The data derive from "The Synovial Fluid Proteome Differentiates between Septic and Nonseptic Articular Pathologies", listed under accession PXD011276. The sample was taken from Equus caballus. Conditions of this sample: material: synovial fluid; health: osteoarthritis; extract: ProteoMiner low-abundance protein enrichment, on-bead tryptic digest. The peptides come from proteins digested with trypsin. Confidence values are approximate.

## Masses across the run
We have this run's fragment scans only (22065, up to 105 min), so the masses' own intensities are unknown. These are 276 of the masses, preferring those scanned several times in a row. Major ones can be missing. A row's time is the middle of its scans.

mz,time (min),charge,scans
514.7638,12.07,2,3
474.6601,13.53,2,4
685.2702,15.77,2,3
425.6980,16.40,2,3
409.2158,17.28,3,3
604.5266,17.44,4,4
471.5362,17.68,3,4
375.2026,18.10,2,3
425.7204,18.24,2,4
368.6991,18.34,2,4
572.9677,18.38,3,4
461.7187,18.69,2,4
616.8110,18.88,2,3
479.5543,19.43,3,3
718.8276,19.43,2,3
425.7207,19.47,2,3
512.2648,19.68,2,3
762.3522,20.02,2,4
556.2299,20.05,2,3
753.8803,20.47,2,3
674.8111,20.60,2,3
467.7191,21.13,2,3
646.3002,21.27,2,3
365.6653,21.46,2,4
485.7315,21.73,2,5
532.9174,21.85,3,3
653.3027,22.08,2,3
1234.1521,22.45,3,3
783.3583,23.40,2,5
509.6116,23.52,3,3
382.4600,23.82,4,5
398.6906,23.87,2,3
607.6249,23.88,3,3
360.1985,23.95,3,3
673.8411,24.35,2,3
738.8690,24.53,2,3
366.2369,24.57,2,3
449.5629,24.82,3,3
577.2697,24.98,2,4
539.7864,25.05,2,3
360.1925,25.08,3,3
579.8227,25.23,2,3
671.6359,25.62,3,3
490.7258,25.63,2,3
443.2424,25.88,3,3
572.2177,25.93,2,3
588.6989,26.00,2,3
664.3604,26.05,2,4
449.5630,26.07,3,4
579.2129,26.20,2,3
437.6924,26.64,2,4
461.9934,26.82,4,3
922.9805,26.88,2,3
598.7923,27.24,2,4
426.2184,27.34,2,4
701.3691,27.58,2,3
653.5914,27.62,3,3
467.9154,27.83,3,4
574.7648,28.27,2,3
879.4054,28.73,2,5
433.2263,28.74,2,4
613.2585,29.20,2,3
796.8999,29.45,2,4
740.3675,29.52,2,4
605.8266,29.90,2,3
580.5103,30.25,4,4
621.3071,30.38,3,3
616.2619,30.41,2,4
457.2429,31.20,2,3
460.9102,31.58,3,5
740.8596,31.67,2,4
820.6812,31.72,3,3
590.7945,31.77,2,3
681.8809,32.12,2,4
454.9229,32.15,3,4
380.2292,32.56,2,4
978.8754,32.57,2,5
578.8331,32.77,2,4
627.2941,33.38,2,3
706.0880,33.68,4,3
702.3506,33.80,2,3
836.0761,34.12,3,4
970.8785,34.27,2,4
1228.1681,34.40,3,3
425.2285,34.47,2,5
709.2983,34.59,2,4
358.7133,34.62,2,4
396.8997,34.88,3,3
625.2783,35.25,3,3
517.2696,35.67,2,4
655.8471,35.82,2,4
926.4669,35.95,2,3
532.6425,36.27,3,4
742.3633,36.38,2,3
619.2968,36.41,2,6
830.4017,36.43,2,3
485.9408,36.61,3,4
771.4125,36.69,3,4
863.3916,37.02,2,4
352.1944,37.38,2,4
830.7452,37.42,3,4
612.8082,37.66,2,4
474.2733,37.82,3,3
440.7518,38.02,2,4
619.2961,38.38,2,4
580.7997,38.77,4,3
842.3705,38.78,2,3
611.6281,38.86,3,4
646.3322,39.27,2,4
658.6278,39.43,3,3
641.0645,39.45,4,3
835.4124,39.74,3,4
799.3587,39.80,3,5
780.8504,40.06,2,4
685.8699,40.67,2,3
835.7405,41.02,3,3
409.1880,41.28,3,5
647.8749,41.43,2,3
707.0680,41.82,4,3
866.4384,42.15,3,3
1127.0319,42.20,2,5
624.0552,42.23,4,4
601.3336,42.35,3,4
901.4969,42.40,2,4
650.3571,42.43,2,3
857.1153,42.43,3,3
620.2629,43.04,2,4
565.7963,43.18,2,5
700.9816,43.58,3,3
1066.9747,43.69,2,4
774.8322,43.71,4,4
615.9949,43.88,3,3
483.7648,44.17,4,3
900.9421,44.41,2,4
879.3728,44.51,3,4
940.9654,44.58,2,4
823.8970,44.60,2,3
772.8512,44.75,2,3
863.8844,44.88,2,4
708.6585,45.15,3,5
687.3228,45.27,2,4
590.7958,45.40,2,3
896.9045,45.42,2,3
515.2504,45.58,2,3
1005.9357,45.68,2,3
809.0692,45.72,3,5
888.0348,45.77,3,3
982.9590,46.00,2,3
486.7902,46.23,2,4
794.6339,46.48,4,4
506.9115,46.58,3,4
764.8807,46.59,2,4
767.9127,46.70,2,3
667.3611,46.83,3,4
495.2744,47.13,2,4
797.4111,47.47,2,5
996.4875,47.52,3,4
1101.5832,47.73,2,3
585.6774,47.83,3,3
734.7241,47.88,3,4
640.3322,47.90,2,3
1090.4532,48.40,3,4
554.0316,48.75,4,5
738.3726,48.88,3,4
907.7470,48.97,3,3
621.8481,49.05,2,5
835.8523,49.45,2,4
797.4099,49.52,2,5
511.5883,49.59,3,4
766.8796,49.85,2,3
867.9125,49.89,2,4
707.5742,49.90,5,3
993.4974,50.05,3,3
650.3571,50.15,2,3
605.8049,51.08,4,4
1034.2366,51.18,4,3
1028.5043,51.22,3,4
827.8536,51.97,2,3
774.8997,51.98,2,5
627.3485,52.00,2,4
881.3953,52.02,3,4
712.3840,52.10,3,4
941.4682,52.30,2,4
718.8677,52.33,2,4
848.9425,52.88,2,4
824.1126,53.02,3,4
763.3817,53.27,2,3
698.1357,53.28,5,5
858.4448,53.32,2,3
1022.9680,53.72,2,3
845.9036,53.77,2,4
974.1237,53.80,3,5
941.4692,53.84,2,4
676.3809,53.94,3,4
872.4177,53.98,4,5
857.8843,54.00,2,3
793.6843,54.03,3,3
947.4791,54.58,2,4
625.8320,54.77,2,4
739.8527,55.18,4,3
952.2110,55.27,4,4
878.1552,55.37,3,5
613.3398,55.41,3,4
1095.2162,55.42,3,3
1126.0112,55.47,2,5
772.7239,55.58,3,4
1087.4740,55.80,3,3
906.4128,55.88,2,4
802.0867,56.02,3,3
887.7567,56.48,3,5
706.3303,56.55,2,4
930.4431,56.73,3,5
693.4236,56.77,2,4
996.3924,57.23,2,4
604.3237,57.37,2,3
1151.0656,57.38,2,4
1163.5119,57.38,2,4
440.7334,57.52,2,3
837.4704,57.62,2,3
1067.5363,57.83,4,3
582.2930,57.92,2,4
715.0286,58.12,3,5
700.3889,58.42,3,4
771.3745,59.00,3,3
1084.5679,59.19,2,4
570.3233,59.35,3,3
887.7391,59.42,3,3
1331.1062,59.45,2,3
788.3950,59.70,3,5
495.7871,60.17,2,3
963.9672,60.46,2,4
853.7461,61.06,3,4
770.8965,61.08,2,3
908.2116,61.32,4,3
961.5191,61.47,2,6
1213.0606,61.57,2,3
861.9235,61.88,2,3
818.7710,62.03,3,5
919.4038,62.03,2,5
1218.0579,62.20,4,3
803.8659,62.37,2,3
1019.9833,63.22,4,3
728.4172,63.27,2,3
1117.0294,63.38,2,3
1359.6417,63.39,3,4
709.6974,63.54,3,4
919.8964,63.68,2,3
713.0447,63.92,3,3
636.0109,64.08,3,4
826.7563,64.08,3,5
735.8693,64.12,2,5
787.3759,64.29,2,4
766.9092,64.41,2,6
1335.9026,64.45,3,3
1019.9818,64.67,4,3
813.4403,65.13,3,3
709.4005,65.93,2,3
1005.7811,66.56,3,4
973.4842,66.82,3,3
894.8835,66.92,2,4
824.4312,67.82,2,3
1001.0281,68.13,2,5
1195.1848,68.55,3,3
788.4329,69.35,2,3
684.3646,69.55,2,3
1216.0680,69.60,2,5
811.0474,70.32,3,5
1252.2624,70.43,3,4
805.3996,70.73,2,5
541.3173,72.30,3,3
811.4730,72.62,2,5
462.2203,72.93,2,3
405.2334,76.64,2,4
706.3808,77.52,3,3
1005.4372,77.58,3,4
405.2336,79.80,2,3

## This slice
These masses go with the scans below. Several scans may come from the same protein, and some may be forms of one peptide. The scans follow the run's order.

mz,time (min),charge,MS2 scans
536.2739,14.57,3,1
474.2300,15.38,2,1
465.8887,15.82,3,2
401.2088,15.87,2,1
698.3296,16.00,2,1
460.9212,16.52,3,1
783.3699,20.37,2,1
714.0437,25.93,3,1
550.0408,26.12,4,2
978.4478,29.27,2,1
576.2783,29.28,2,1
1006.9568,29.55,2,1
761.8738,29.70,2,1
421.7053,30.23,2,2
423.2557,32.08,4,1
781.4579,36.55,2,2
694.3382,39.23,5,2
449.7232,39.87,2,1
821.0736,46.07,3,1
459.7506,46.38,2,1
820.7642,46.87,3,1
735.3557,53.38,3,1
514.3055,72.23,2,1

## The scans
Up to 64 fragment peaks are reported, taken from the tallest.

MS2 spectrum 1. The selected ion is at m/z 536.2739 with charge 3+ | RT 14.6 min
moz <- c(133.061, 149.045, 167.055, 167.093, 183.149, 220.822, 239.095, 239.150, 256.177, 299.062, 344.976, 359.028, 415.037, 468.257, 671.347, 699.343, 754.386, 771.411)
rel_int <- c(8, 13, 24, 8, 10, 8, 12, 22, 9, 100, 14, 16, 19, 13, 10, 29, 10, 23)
What each peak is: 133.061 = y1 +N | 771.411 = y7 | 256.177 = b2 +VR | 468.257 = b4 +PD | 699.343 = b7 +SSG | 239.150 = b2-NH3 | 671.347 = a7
Hits:
1) VRPDSSGHGNTRPIN (confidence 90%)

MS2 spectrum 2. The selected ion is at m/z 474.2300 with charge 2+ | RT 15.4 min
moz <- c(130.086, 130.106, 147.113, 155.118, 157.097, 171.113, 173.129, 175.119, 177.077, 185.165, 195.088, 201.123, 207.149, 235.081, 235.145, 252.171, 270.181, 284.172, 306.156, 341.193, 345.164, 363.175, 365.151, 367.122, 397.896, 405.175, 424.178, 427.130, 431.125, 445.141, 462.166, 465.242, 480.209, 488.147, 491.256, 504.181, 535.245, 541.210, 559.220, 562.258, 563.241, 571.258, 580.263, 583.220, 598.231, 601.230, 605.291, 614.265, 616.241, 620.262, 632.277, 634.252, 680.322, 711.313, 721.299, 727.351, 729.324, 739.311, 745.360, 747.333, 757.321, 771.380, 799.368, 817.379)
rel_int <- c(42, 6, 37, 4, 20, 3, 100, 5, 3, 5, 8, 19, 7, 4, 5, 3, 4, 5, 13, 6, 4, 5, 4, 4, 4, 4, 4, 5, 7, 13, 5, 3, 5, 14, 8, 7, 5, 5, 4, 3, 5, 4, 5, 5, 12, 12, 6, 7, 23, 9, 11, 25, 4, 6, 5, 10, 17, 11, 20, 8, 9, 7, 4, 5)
What each peak is: 147.113 = y1 +K | 284.172 = y2 +H | 341.193 = y3 +G | 634.252 = y6 +GPD[Cation:Al] | 747.333 = y7 +I | 201.123 = b2 +TV | 130.086 = y1-NH3 | 462.166 = y4-H2O | 559.220 = y5-H2O | 616.241 = y6-H2O | 729.324 = y7-H2O | 173.129 = a2 | 171.113 = int(IG) | 195.088 = int(GH) | 270.181 = int(VIG) | 431.125 = int(PD[Cation:Al]GH)
Hits:
1) TVIGPDGHK with an aluminium ion in place of three protons (+23.958 Da) (unlocalised) (confidence 90%)

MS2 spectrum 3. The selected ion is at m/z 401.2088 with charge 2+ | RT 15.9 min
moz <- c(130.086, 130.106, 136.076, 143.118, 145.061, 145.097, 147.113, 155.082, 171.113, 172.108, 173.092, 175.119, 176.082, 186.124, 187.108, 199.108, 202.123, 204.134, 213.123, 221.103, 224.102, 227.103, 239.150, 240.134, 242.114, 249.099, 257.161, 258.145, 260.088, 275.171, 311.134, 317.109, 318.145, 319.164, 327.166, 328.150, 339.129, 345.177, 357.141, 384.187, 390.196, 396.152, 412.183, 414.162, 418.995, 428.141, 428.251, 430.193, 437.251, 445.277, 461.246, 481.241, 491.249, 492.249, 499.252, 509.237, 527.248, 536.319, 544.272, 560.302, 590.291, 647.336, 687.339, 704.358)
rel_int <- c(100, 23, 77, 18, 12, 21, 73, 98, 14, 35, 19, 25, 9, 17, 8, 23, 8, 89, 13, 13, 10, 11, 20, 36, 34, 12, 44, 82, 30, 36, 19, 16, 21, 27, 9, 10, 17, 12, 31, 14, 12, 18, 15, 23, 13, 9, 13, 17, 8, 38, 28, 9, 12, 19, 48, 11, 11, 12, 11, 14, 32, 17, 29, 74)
What each peak is: 147.113 = y1 +K | 275.171 = y2 +Q | 445.277 = y4 +GL | 560.302 = y5 +D | 647.336 = y6 +S | 704.358 = y7 +G | 155.082 = b2 +PG | 242.114 = b3 +S | 357.141 = b4 +D | 414.162 = b5 +G | 527.248 = b6 +L | 130.086 = y1-NH3 | 257.161 = y2-H2O | 258.145 = y2-NH3 | 428.251 = y4-NH3 | 224.102 = b3-H2O | 339.129 = b4-H2O | 396.152 = b5-H2O | 509.237 = b6-H2O | 499.252 = a6 | 143.118 = int(GL-CO) | 145.061 = int(GS) | 171.113 = int(GL) | 260.088 = int(GSD) | 317.109 = int(GSDG)
Hits:
1) PGSDGLQK (confidence 99%)

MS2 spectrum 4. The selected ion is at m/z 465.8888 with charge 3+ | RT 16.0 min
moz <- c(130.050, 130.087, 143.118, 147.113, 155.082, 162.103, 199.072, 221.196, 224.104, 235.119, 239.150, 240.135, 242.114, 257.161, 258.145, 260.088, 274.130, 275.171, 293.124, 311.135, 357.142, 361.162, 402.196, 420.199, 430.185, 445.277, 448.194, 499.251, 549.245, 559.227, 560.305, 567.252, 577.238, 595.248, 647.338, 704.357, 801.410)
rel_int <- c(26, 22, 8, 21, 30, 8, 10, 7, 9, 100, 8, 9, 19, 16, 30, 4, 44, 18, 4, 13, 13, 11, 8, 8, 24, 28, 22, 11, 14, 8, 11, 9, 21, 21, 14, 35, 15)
Relative to scan 3, the neutral mass is about 594.24 Da heavier. Shared peaks include scan 3's y1, y2, y4, y5, y6 and y7.
What each peak is: 147.113 = y1 +K | 275.171 = y2 +Q | 445.277 = y4 +GL | 560.305 = y5 +D | 647.338 = y6 +S | 704.357 = y7 +G | 801.410 = y8 +P | 420.199 = y13^3 | 235.119 = b2 +HP | 595.248 = b6 | 130.087 = y1-NH3 | 257.161 = y2-H2O | 258.145 = y2-NH3 | 274.130 = b3-H2O | 361.162 = b4-H2O | 448.194 = b5-H2O | 577.238 = b6-H2O | 567.252 = a6 | 155.082 = int(PG) | 224.104 = int(PGS-H2O) | 242.114 = int(PGS) | 260.088 = int(GSD) | 357.142 = int(PGSD)
Hits:
1) HPGSSEPGSDGLQK (confidence 99%)

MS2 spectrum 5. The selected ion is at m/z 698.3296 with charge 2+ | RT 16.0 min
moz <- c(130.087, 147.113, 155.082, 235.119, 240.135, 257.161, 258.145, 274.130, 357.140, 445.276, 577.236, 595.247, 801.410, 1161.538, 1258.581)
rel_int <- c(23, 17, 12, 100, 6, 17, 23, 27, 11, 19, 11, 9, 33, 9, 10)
Same neutral mass as scan 4, at another charge and at about the same time. Shared peaks include that scan's b2, b6, y1, y4 and y8.
What each peak is: 147.113 = y1 +K | 445.276 = y4 +GLQ | 801.410 = y8 | 1161.538 = y12 | 1258.581 = y13 +P | 235.119 = b2 +HP | 595.247 = b6 | 130.087 = y1-NH3 | 257.161 = y2-H2O | 258.145 = y2-NH3 | 274.130 = b3-H2O | 577.236 = b6-H2O | 155.082 = int(PG) | 357.140 = int(PGSD)
Hits:
1) HPGSSEPGSDGLQK (confidence 90%)

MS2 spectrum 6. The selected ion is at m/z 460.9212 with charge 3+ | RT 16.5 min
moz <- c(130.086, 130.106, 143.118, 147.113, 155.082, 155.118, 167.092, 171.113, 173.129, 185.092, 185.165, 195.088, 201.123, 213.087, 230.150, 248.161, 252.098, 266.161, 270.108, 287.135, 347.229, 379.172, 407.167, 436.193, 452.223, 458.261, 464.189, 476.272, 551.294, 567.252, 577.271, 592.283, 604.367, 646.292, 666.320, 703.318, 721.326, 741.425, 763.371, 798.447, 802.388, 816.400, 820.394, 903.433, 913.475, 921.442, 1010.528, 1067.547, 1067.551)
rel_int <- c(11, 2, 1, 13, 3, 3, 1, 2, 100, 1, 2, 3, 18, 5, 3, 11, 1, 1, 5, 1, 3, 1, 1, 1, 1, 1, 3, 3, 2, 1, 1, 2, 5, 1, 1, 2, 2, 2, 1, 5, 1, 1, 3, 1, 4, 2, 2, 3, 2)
Compared with scan 2, this peptide measures about 433.30 Da heavier. The peaks in common include that scan's b2 and y1. Moved by the same mass: scan 2's y6 to 1067.547 (y10 here).
What each peak is: 147.113 = y1 +K | 248.161 = y2 +T | 347.229 = y3 +V | 476.272 = y4 +E | 604.367 = y5 +K | 741.425 = y6 +H | 798.447 = y7 +G | 913.475 = y8 +D | 1010.528 = y9 +P | 1067.547 = y10 +G | 201.123 = b2 +TV | 130.086 = y1-NH3 | 230.150 = y2-H2O | 458.261 = y4-H2O | 173.129 = a2 | 143.118 = int(IG-CO) | 155.082 = int(GP) | 167.092 = int(GH-CO) | 171.113 = int(IG) | 185.092 = int(PD-CO) | 195.088 = int(GH) | 213.087 = int(PD) | 266.161 = int(HK) | 270.108 = int(GPD) | 407.167 = int(PDGH) | 452.223 = int(GHKE)
Hits:
1) TVIGPDGHKEVTK (confidence 99%)

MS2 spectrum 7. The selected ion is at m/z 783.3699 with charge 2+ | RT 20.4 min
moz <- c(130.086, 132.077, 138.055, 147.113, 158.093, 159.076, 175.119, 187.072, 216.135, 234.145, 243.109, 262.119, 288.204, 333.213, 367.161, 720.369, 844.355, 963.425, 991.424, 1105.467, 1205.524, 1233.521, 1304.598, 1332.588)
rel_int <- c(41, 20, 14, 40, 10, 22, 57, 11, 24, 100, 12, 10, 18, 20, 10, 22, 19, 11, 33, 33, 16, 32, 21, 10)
What each peak is: 147.113 = y1 +K | 234.145 = y2 +S | 333.213 = y3 +V | 187.072 = b2 +DA | 844.355 = b8 | 991.424 = b9 +F | 1105.467 = b10 +N | 1233.521 = b11 +Q | 1332.588 = b12 +V | 130.086 = y1-NH3 | 216.135 = y2-H2O | 159.076 = a2 | 963.425 = a9 | 1205.524 = a11 | 1304.598 = a12 | 243.109 = int(NQ) | 262.119 = int(FN)
Hits:
1) DAGNRDNTFNQVSK (confidence 99%)

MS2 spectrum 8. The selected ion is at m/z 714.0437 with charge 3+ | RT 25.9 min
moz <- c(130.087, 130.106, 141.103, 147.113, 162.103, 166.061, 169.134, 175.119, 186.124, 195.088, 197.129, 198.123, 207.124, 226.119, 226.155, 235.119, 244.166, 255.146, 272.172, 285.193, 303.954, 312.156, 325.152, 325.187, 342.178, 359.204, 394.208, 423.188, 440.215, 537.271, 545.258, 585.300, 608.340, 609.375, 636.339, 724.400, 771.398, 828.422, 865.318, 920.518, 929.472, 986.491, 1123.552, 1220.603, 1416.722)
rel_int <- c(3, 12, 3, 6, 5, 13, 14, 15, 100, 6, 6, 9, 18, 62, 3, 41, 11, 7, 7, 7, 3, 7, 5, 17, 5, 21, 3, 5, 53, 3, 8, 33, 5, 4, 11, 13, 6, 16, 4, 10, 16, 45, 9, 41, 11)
What each peak is: 175.119 = y1 +R | 272.172 = y2 +P | 359.204 = y3 +S | 585.300 = y5 +PE | 771.398 = y7 +SV | 828.422 = y8 +G | 929.472 = y9 +T | 986.491 = y10 +G | 1123.552 = y11 +H | 1220.603 = y12 +P | 1416.722 = y14 +PV | 285.193 = b3 +VGK | 609.375 = b6 +PQV | 724.400 = b7 +D | 920.518 = b9 +PV | 255.146 = y2-NH3 | 342.178 = y3-NH3 | 312.156 = int(VDP) | 325.187 = int(PQV) | 440.215 = int(PQVD) | 537.271 = int(PQVDP) | 636.339 = int(PQVDPV)
Hits:
1) VGKPQVDPVPHGTGSVPESPR (confidence 99%)

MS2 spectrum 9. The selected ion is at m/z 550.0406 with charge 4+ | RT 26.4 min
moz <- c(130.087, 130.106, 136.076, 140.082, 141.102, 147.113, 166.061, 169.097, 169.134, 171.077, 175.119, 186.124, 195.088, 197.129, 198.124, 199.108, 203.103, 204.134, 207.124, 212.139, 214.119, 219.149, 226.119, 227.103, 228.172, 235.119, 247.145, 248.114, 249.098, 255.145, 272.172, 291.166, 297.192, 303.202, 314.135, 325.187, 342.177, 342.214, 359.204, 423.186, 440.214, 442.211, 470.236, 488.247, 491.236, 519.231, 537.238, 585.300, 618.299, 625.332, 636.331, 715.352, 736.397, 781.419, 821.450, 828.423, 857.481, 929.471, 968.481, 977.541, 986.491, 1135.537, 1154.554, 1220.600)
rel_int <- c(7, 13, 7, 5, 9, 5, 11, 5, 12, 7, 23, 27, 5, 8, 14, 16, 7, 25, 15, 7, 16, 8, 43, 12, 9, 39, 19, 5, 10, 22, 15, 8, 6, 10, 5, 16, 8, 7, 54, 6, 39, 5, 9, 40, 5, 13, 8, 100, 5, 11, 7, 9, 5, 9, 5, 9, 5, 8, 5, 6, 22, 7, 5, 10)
Against scan 8, the neutral mass is about 57.02 Da heavier. Shared peaks include scan 8's y1, y2, y3, y5, y8, y9, y10 and y12. Moved by the same mass: scan 8's b3 to 342.214, b7 to 781.419, b9 to 977.541.
What each peak is: 175.119 = y1 +R | 272.172 = y2 +P | 359.204 = y3 +S | 488.247 = y4 +E | 585.300 = y5 +P | 828.423 = y8 +GSV | 929.471 = y9 +T | 986.491 = y10 +G | 1220.600 = y12 +PH | 214.119 = b2 +[Carbamidomethyl]-VG | 342.214 = b3 +K | 781.419 = b7 | 977.541 = b9 +PV | 255.145 = y2-NH3 | 342.177 = y3-NH3 | 470.236 = y4-H2O | 968.481 = y10-H2O | 325.187 = b3-NH3 | 186.124 = a2 | 169.134 = int(PV-CO) | 195.088 = int(HG) | 197.129 = int(PV) | 198.124 = int(PQ-CO) | 199.108 = int(PE-CO) | 207.124 = int(PH-CO) | 226.119 = int(PQ) | 227.103 = int(PE) | 235.119 = int(PH) | 314.135 = int(PES) | 440.214 = int(PQVD)
Hits:
1) [Carbamidomethyl]-VGKPQVDPVPHGTGSVPESPR (confidence 75%)

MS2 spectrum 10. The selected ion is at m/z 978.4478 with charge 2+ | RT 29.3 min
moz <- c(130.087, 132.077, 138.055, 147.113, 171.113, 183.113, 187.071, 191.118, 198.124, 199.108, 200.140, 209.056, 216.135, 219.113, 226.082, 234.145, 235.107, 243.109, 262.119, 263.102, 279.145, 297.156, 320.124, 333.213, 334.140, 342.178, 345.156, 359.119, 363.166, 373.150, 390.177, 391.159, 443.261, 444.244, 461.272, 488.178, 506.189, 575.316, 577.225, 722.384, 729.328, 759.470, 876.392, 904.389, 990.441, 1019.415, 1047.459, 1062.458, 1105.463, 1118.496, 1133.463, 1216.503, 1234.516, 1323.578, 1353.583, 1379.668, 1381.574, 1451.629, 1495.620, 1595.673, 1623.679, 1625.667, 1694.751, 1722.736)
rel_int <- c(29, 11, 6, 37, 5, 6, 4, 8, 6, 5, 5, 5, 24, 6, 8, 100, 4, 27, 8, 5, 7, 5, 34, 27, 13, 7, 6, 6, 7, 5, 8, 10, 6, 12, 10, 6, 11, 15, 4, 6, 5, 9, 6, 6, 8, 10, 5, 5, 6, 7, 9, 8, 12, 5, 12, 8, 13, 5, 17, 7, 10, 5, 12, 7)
Relative to scan 7, the neutral mass is about 390.16 Da heavier. The peaks in common include scan 7's y1, y2 and y3. Moved by the same mass: that scan's b2 to 577.225 (b6 here), b8 to 1234.516 (b12 here), b9 to 1381.574 (b13 here), b10 to 1495.620 (b14 here), b11 to 1623.679 (b15 here).
What each peak is: 147.113 = y1 +K | 234.145 = y2 +S | 333.213 = y3 +V | 461.272 = y4 +Q | 575.316 = y5 +N | 722.384 = y6 +F | 1379.668 = y12 | 320.124 = b3 +GDF | 391.159 = b4 +A | 506.189 = b5 +D | 577.225 = b6 +A | 904.389 = b9 +GNR | 1019.415 = b10 +D | 1133.463 = b11 +N | 1234.516 = b12 +T | 1381.574 = b13 +F | 1495.620 = b14 +N | 1623.679 = b15 +Q | 1722.736 = b16 +V | 130.087 = y1-NH3 | 216.135 = y2-H2O | 443.261 = y4-H2O | 444.244 = y4-NH3 | 373.150 = b4-H2O | 488.178 = b5-H2O | 1216.503 = b12-H2O | 363.166 = a4 | 876.392 = a9 | 1105.463 = a11 | 1353.583 = a13 | 1694.751 = a16 | 187.071 = int(AD) | 191.118 = int(FA-CO) | 219.113 = int(FA) | 235.107 = int(DF-CO) | 243.109 = int(NQ) | 262.119 = int(FN) | 263.102 = int(DF) | 334.140 = int(DFA) | 342.178 = int(NQV) | 390.177 = int(FNQ)
Hits:
1) GDFADAGNRDNTFNQVSK (confidence 99%)

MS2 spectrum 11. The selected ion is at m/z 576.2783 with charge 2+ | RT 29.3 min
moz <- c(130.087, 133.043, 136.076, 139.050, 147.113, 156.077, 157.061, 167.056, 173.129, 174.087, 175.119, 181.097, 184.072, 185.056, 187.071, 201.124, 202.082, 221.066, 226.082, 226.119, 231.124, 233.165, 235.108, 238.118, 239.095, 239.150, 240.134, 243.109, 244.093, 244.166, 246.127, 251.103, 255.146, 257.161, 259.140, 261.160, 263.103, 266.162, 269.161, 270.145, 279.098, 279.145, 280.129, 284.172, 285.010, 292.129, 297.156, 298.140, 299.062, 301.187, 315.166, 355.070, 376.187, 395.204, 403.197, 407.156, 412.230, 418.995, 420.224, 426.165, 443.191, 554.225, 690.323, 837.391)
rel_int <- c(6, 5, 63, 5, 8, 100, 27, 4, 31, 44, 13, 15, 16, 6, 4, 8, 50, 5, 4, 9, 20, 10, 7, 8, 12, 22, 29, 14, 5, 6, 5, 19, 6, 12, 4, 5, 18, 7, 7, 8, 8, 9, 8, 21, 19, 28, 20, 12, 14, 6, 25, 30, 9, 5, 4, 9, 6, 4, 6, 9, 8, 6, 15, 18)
What each peak is: 156.077 = y1 +H | 284.172 = y2 +K | 412.230 = y3 +Q | 690.323 = y5 +DY | 837.391 = y6 +F | 202.082 = b2 +NS | 315.166 = b3 +L | 266.162 = y2-H2O | 395.204 = y3-NH3 | 184.072 = b2-H2O | 185.056 = b2-NH3 | 297.156 = b3-H2O | 298.140 = b3-NH3 | 174.087 = a2 | 173.129 = int(SL-CO) | 201.124 = int(SL) | 233.165 = int(LF-CO) | 235.108 = int(FD-CO) | 251.103 = int(DY-CO) | 257.161 = int(QK) | 261.160 = int(LF) | 263.103 = int(FD) | 279.098 = int(DY) | 292.129 = int(YQ) | 376.187 = int(LFD) | 407.156 = int(DYQ) | 420.224 = int(YQK) | 426.165 = int(FDY) | 554.225 = int(FDYQ) | 136.076 = immonium Y
Hits:
1) NSLFDYQKH (confidence 99%)

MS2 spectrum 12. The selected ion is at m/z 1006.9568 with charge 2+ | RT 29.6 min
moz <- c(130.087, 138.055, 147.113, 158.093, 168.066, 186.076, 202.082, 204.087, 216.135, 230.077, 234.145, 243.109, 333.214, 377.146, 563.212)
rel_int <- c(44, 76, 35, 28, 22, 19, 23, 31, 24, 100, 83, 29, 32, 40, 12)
What each peak is: 147.113 = y1 +K | 234.145 = y2 +S | 333.214 = y3 +V | 230.077 = b2 +[Carbamidomethyl]-GD | 377.146 = b3 +F | 563.212 = b5 +AD | 130.087 = y1-NH3 | 216.135 = y2-H2O | 202.082 = a2 | 243.109 = int(NQ)
Hits:
1) [Carbamidomethyl]-GDFADAGNRDNTFNQVSK (confidence 40%)

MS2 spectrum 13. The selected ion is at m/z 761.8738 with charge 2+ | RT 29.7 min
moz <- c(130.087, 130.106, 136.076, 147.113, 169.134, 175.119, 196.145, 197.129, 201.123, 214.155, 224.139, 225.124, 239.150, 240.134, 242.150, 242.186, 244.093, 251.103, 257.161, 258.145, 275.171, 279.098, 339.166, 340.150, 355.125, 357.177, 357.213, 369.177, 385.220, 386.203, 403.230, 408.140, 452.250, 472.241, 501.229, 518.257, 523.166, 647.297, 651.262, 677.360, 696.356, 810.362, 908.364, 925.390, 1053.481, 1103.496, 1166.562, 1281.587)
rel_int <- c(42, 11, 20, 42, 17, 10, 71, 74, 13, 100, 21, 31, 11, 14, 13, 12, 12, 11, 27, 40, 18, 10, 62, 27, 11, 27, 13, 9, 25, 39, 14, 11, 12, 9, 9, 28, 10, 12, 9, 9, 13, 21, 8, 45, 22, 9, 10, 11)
What each peak is: 147.113 = y1 +K | 275.171 = y2 +Q | 403.230 = y3 +Q | 518.257 = y4 +D | 647.297 = y5 +E | 810.362 = y6 +Y | 925.390 = y7 +D | 1053.481 = y8 +K | 1166.562 = y9 +L | 1281.587 = y10 +D | 242.150 = b2 +QI | 357.177 = b3 +D | 130.087 = y1-NH3 | 257.161 = y2-H2O | 258.145 = y2-NH3 | 385.220 = y3-H2O | 386.203 = y3-NH3 | 501.229 = y4-NH3 | 908.364 = y7-NH3 | 224.139 = b2-H2O | 225.124 = b2-NH3 | 339.166 = b3-H2O | 340.150 = b3-NH3 | 452.250 = b4-H2O | 696.356 = b6-NH3 | 1103.496 = b9-NH3 | 214.155 = a2 | 242.186 = int(LK) | 244.093 = int(DQ) | 251.103 = int(DY-CO) | 279.098 = int(DY) | 357.213 = int(DLK) | 408.140 = int(DYE) | 472.241 = int(DLKD) | 523.166 = int(DYED) | 136.076 = immonium Y
Hits:
1) QIDLKDYEDQQK (confidence 99%)

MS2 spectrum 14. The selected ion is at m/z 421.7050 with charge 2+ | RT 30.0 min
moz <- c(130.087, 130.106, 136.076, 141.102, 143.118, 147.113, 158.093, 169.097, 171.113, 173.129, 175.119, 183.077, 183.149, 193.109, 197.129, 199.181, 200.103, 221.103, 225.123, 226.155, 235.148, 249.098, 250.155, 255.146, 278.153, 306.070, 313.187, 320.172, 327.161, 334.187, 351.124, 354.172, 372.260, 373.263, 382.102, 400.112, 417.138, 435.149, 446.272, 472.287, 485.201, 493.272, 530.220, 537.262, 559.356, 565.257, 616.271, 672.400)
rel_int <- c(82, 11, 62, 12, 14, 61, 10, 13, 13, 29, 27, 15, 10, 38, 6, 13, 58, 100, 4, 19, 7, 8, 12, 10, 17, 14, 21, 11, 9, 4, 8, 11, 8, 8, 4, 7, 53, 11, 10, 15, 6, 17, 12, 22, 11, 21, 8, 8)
What each peak is: 147.113 = y1 +K | 278.153 = y2 +M | 417.138 = y3 +D[Cation:Al] | 530.220 = y4 +I | 200.103 = b2 +AQ | 313.187 = b3 +L | 565.257 = b5 +ID[Cation:Al] | 130.087 = y1-NH3 | 400.112 = y3-NH3 | 183.077 = b2-NH3 | 537.262 = a5
Hits:
1) AQLIDMK and an aluminium ion in place of three protons (+23.958 Da), position not fixed by the fragments (confidence 90%)

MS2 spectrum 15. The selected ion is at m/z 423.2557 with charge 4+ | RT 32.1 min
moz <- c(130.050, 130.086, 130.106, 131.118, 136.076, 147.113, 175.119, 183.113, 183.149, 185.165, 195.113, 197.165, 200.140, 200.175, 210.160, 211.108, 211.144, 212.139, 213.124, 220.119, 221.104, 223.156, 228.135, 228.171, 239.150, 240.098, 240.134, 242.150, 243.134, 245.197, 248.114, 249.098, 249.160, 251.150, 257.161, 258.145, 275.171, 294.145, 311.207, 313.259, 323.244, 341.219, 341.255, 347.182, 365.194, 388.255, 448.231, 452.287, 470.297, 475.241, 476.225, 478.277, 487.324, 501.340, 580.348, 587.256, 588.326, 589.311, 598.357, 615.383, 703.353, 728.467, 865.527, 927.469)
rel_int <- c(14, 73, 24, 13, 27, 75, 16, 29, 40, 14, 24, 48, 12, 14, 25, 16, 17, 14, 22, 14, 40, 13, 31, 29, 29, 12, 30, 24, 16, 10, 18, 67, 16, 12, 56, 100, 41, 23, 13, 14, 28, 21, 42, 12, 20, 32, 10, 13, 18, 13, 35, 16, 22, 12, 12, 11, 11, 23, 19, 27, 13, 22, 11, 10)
What each peak is: 147.113 = y1 +K | 275.171 = y2 +Q | 388.255 = y3 +L | 501.340 = y4 +L | 615.383 = y5 +N | 728.467 = y6 +I | 865.527 = y7 +H | 228.171 = b2 +KV | 341.255 = b3 +I | 470.297 = b4 +E | 598.357 = b5 +Q | 130.086 = y1-NH3 | 257.161 = y2-H2O | 258.145 = y2-NH3 | 210.160 = b2-H2O | 211.144 = b2-NH3 | 323.244 = b3-H2O | 452.287 = b4-H2O | 580.348 = b5-H2O | 200.175 = a2 | 313.259 = a3 | 341.219 = int(INL) | 365.194 = int(VQH) | 478.277 = int(VQHI)
Hits:
1) KVIEQVQHINLLQK (confidence 99%)

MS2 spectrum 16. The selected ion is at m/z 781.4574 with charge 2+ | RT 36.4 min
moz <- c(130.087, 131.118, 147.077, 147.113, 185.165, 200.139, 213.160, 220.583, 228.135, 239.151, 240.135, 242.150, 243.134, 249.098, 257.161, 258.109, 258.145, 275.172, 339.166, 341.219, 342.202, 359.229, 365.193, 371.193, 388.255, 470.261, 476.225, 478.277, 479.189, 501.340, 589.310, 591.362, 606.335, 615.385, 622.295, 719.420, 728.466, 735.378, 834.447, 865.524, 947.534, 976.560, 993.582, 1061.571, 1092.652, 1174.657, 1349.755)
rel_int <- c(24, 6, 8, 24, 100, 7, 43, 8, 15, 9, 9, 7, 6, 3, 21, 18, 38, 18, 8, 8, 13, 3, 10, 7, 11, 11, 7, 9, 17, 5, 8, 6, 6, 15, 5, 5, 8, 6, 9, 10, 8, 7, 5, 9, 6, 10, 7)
Compared with scan 15, the neutral mass is about 128.09 Da lighter. Recurring here: that scan's y1, y2, y3, y4, y5, y6 and y7. Moved by the same mass: that scan's b3 to 213.160 (b2 here), b4 to 342.202 (b3 here), b5 to 470.261 (b4 here).
What each peak is: 147.113 = y1 +K | 275.172 = y2 +Q | 388.255 = y3 +L | 501.340 = y4 +L | 615.385 = y5 +N | 728.466 = y6 +I | 865.524 = y7 +H | 993.582 = y8 +Q | 1092.652 = y9 +V | 1349.755 = y11 +EQ | 213.160 = b2 +VI | 342.202 = b3 +E | 470.261 = b4 +Q | 834.447 = b7 +VQH | 947.534 = b8 +I | 1061.571 = b9 +N | 1174.657 = b10 +L | 130.087 = y1-NH3 | 257.161 = y2-H2O | 258.145 = y2-NH3 | 976.560 = y8-NH3 | 185.165 = a2 | 200.139 = int(QV-CO) | 228.135 = int(QV) | 242.150 = int(LQ) | 243.134 = int(IE) | 258.109 = int(EQ) | 341.219 = int(INL) | 365.193 = int(VQH) | 371.193 = int(IEQ) | 478.277 = int(VQHI)
Hits:
1) VIEQVQHINLLQK (confidence 99%)

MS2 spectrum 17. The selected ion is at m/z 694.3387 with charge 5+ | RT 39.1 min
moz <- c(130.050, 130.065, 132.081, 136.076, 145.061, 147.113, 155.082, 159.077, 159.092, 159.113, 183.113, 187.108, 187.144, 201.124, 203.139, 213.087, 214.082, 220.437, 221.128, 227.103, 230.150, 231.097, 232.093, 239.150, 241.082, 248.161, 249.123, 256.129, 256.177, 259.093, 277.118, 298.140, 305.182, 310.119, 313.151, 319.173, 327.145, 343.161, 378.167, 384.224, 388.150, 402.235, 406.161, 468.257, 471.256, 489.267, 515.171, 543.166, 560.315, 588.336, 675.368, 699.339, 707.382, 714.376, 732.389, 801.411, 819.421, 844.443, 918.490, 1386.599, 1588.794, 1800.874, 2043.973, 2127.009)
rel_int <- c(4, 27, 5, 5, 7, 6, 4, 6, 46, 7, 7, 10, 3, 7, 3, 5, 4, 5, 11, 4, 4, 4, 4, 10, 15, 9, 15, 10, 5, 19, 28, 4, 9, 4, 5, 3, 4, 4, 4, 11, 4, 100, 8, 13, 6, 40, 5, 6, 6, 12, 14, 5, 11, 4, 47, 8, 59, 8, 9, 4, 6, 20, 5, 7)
Compared with scan 1, this peptide measures about 1860.86 Da heavier. The peaks in common include that scan's b2, b4 and b7.
What each peak is: 147.113 = y1 +K | 248.161 = y2 +T | 305.182 = y3 +G | 402.235 = y4 +P | 489.267 = y5 +S | 588.336 = y6 +V | 675.368 = y7 +S | 732.389 = y8 +G | 819.421 = y9 +S | 918.490 = y10 +V | 256.177 = b2 +VR | 468.257 = b4 +PD | 699.339 = b7 +SSG | 1588.794 = b15 | 1800.874 = b17 +PD | 2043.973 = b19 +WG | 230.150 = y2-H2O | 384.224 = y4-H2O | 471.256 = y5-H2O | 714.376 = y8-H2O | 801.411 = y9-H2O | 239.150 = b2-NH3 | 313.151 = b6-NH3^2 | 2127.009 = b20-H2O | 145.061 = int(SG) | 155.082 = int(PG) | 159.077 = int(GT) | 159.113 = int(VS-CO) | 187.108 = int(VS) | 213.087 = int(PD) | 214.082 = int(SSG-H2O) | 221.128 = int(TF-CO) | 231.097 = int(EE-CO) | 232.093 = int(SSG) | 241.082 = int(EE-H2O) | 249.123 = int(TF) | 256.129 = int(PGT) | 259.093 = int(EE) | 277.118 = int(FE) | 343.161 = int(SPGT) | 378.167 = int(TFE) | 388.150 = int(FEE-H2O) | 406.161 = int(FEE) | 159.092 = immonium W
Hits:
1) VRPDSSGHGNTRPINPDWGTFEEVSGSVSPGTK (confidence 99%)

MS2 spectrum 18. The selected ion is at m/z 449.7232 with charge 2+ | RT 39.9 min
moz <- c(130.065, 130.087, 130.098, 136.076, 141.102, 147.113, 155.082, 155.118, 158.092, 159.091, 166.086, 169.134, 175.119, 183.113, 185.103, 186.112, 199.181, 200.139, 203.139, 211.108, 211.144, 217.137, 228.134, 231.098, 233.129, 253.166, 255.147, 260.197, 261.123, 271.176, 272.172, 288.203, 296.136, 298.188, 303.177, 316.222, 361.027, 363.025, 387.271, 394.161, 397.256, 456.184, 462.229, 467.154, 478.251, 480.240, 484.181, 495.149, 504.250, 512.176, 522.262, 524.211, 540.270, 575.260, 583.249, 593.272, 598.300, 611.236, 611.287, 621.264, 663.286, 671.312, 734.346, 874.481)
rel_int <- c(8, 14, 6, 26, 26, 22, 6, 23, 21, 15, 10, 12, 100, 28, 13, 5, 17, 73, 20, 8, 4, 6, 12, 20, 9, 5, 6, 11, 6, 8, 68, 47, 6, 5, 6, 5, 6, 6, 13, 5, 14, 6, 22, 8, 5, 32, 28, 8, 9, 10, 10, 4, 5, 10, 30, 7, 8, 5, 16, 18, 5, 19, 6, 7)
What each peak is: 175.119 = y1 +R | 288.203 = y2 +L | 387.271 = y3 +V | 540.270 = y4 +E[Cation:Al] | 671.312 = y5 +M | 228.134 = b2 +NI | 512.176 = b4 +ME[Cation:Al] | 158.092 = y1-NH3 | 271.176 = y2-NH3 | 522.262 = y4-H2O | 211.108 = b2-NH3 | 495.149 = b4-NH3 | 200.139 = a2 | 484.181 = a4
Hits:
1) NIMEVLR and an aluminium ion in place of three protons (+23.958 Da), position not fixed by the fragments (confidence 90%)

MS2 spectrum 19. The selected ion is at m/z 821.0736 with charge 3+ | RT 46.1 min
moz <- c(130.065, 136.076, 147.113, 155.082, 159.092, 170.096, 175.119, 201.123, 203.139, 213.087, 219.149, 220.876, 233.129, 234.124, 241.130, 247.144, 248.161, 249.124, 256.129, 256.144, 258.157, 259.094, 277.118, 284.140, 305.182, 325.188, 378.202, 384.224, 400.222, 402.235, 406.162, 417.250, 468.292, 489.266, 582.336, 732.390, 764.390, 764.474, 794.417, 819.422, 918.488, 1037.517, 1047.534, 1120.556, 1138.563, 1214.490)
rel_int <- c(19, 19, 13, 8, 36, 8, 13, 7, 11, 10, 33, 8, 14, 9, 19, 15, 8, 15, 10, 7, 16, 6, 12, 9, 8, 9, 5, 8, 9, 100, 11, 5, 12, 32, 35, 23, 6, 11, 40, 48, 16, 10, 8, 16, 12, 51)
Relative to scan 17, the neutral mass is about 1006.46 Da lighter. The peaks in common include scan 17's y1, y2, y3, y4, y5, y8, y9 and y10. Shifted by that mass: that scan's b15 to 582.336 (b5 here), b17 to 794.417 (b7 here), b19 to 1037.517 (b9 here).
What each peak is: 147.113 = y1 +K | 248.161 = y2 +T | 305.182 = y3 +G | 402.235 = y4 +P | 489.266 = y5 +S | 732.390 = y8 +GSV | 819.422 = y9 +S | 918.488 = y10 +V | 1047.534 = y11 +E | 258.157 = b2 +TR | 468.292 = b4 +PI | 582.336 = b5 +N | 794.417 = b7 +PD | 1037.517 = b9 +WG | 1138.563 = b10 +T | 384.224 = y4-H2O | 241.130 = b2-NH3 | 1120.556 = b10-H2O | 155.082 = int(PG) | 213.087 = int(PD) | 249.124 = int(TF) | 256.129 = int(PGT) | 259.094 = int(EE) | 277.118 = int(FE) | 325.188 = int(PIN) | 406.162 = int(FEE) | 159.092 = immonium W
Hits:
1) TRPINPDWGTFEEVSGSVSPGTK (confidence 99%)

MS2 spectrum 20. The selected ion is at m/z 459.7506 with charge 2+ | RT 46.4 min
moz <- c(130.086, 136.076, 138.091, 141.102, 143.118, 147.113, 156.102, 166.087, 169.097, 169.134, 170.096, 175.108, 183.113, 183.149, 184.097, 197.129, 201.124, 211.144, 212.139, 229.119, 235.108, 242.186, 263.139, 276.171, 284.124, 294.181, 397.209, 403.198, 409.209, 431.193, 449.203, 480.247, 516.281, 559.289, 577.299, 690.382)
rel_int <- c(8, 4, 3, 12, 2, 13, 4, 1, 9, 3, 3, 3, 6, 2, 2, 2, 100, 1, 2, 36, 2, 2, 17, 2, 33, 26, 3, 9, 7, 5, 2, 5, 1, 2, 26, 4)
What each peak is: 147.113 = y1 +K | 294.181 = y2 +F | 409.209 = y3 +D | 480.247 = y4 +A | 577.299 = y5 +P | 690.382 = y6 +L | 229.119 = b2 +DL | 130.086 = y1-NH3 | 276.171 = y2-H2O | 559.289 = y5-H2O | 201.124 = a2 | 141.102 = int(PA-CO) | 169.097 = int(PA) | 183.149 = int(LP-CO) | 211.144 = int(LP) | 284.124 = int(PAD) | 397.209 = int(LPAD) | 431.193 = int(PADF)
Hits:
1) DLLPADFK (confidence 99%)

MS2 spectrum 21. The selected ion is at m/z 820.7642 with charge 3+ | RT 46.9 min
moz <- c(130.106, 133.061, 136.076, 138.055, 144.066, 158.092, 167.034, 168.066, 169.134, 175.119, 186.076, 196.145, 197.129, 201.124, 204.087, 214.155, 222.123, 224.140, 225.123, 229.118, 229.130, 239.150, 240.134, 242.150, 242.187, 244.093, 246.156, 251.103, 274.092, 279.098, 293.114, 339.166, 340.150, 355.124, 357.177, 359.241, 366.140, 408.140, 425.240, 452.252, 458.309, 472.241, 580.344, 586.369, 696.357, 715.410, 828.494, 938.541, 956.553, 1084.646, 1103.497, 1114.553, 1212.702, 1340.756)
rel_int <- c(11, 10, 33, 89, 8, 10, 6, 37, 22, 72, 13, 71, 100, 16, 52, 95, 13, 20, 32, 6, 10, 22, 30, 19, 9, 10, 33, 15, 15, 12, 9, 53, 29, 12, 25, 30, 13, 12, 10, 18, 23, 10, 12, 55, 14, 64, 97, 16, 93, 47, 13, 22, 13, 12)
Relative to scan 13, the neutral mass is about 937.54 Da heavier. Shared peaks include scan 13's b2 and b3. Shifted by that mass: scan 13's y1 to 1084.646 (y9 here), y2 to 1212.702 (y10 here), y3 to 1340.756 (y11 here).
What each peak is: 175.119 = y1 +R | 246.156 = y2 +A | 359.241 = y3 +I | 458.309 = y4 +V | 586.369 = y5 +Q | 715.410 = y6 +E | 828.494 = y7 +L | 956.553 = y8 +Q | 1084.646 = y9 +K | 1212.702 = y10 +Q | 1340.756 = y11 +Q | 242.150 = b2 +QI | 357.177 = b3 +D | 158.092 = y1-NH3 | 229.130 = y2-NH3 | 938.541 = y8-H2O | 224.140 = b2-H2O | 225.123 = b2-NH3 | 339.166 = b3-H2O | 340.150 = b3-NH3 | 452.252 = b4-H2O | 580.344 = b5-H2O | 696.357 = b6-NH3 | 1103.497 = b9-NH3 | 214.155 = a2 | 201.124 = int(ID-CO) | 229.118 = int(ID) | 242.187 = int(LK) | 244.093 = int(DQ) | 251.103 = int(DY-CO) | 279.098 = int(DY) | 293.114 = int(YE) | 408.140 = int(DYE) | 472.241 = int(DLKD) | 136.076 = immonium Y
Hits:
1) QIDLKDYEDQQKQLEQVIAR (confidence 99%)

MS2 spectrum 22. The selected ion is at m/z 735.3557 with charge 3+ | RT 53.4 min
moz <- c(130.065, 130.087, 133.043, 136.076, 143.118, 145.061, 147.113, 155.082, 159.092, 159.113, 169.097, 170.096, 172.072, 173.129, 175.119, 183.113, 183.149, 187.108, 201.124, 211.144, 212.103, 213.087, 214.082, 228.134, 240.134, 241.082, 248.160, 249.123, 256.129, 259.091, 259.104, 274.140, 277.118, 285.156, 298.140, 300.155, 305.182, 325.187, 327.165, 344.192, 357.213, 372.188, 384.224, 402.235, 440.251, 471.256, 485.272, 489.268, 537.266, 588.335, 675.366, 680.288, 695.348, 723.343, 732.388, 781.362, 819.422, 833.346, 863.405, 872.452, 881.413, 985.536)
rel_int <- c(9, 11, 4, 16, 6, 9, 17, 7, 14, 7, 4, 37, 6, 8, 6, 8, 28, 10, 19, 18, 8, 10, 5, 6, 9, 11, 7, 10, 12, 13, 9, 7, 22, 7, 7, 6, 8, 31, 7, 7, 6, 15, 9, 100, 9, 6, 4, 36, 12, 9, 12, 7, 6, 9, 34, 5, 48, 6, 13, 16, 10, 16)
Relative to scan 19, this peptide measures about 257.15 Da lighter. The peaks in common include scan 19's y1, y2, y3, y4, y5, y8 and y9. Moved by the same mass: scan 19's b4 to 211.144 (b2 here), b5 to 325.187 (b3 here), b7 to 537.266 (b5 here), b10 to 881.413 (b8 here).
What each peak is: 147.113 = y1 +K | 248.160 = y2 +T | 305.182 = y3 +G | 402.235 = y4 +P | 489.268 = y5 +S | 588.335 = y6 +V | 675.366 = y7 +S | 732.388 = y8 +G | 819.422 = y9 +S | 211.144 = b2 +PI | 325.187 = b3 +N | 537.266 = b5 +PD | 723.343 = b6 +W | 881.413 = b8 +GT | 130.087 = y1-NH3 | 384.224 = y4-H2O | 471.256 = y5-H2O | 863.405 = b8-H2O | 183.149 = a2 | 695.348 = a6 | 145.061 = int(SG) | 155.082 = int(PG) | 159.113 = int(VS-CO) | 169.097 = int(VS-H2O) | 187.108 = int(VS) | 212.103 = int(NP) | 213.087 = int(PD) | 228.134 = int(IN) | 241.082 = int(EE-H2O) | 249.123 = int(TF) | 256.129 = int(PGT) | 259.091 = int(EE) | 274.140 = int(SVS) | 277.118 = int(FE) | 159.092 = immonium W
Hits:
1) PINPDWGTFEEVSGSVSPGTK (confidence 99%)

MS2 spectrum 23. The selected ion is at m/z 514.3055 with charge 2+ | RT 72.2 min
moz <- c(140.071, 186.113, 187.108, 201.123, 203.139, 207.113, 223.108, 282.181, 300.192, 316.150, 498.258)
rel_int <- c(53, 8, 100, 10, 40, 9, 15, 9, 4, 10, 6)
What each peak is: 187.108 = b2 +VS | 300.192 = b3 +L | 282.181 = b3-H2O | 201.123 = int(SL) | 316.150 = int(LSD)
Hits:
1) VSLLSDLLPA (confidence 35%)

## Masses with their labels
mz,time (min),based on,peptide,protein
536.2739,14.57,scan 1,VRPDSSGHGNTRPIN,FGA
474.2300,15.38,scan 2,TVIGPDGHK with an aluminium ion in place of three protons (+23.958 Da); the site is not settled,FGA
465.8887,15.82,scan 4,HPGSSEPGSDGLQK,FGA
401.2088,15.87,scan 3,PGSDGLQK,FGA
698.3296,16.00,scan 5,HPGSSEPGSDGLQK,FGA
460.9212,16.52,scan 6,TVIGPDGHKEVTK,FGA
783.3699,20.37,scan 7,DAGNRDNTFNQVSK,FGA
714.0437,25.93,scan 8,VGKPQVDPVPHGTGSVPESPR,FGA
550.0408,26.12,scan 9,[Carbamidomethyl]-VGKPQVDPVPHGTGSVPESPR (uncertain),"FGA, if the peptide is right"
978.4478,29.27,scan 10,GDFADAGNRDNTFNQVSK,FGA
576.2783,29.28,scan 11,NSLFDYQKH,FGA
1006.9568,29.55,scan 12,[Carbamidomethyl]-GDFADAGNRDNTFNQVSK (only a guess),"FGA, if the peptide is right"
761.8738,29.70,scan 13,QIDLKDYEDQQK,FGA
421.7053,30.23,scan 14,"AQLIDMK, carrying an aluminium ion in place of three protons (+23.958 Da) at an undetermined site",FGA
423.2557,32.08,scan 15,KVIEQVQHINLLQK,FGA
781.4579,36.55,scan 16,VIEQVQHINLLQK,FGA
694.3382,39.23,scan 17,VRPDSSGHGNTRPINPDWGTFEEVSGSVSPGTK,FGA
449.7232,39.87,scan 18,NIMEVLR + an aluminium ion in place of three protons (+23.958 Da) (site open),FGA
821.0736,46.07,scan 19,TRPINPDWGTFEEVSGSVSPGTK,FGA
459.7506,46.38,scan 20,DLLPADFK,FGA
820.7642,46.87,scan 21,QIDLKDYEDQQKQLEQVIAR,FGA
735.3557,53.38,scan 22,PINPDWGTFEEVSGSVSPGTK,FGA
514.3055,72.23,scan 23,VSLLSDLLPA (only a guess),"FGA, if the peptide is right"

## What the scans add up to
- Scans 1, 2, 3, 4, 5, 6, 7, 8, 10, 11, 13, 14, 15, 16, 17, 18, 19, 20, 21 and 22: 19 peptides of Fibrinogen alpha chain (FGA, A0A3Q2HTG2). These scans cover residues 87-95, 105-129, 141-154, 158-164, 188-207, 228-235, 264-284, 451-464, 499-531 and 574-586 of its 733 residues. Scans 9, 12 and 23 may belong here too.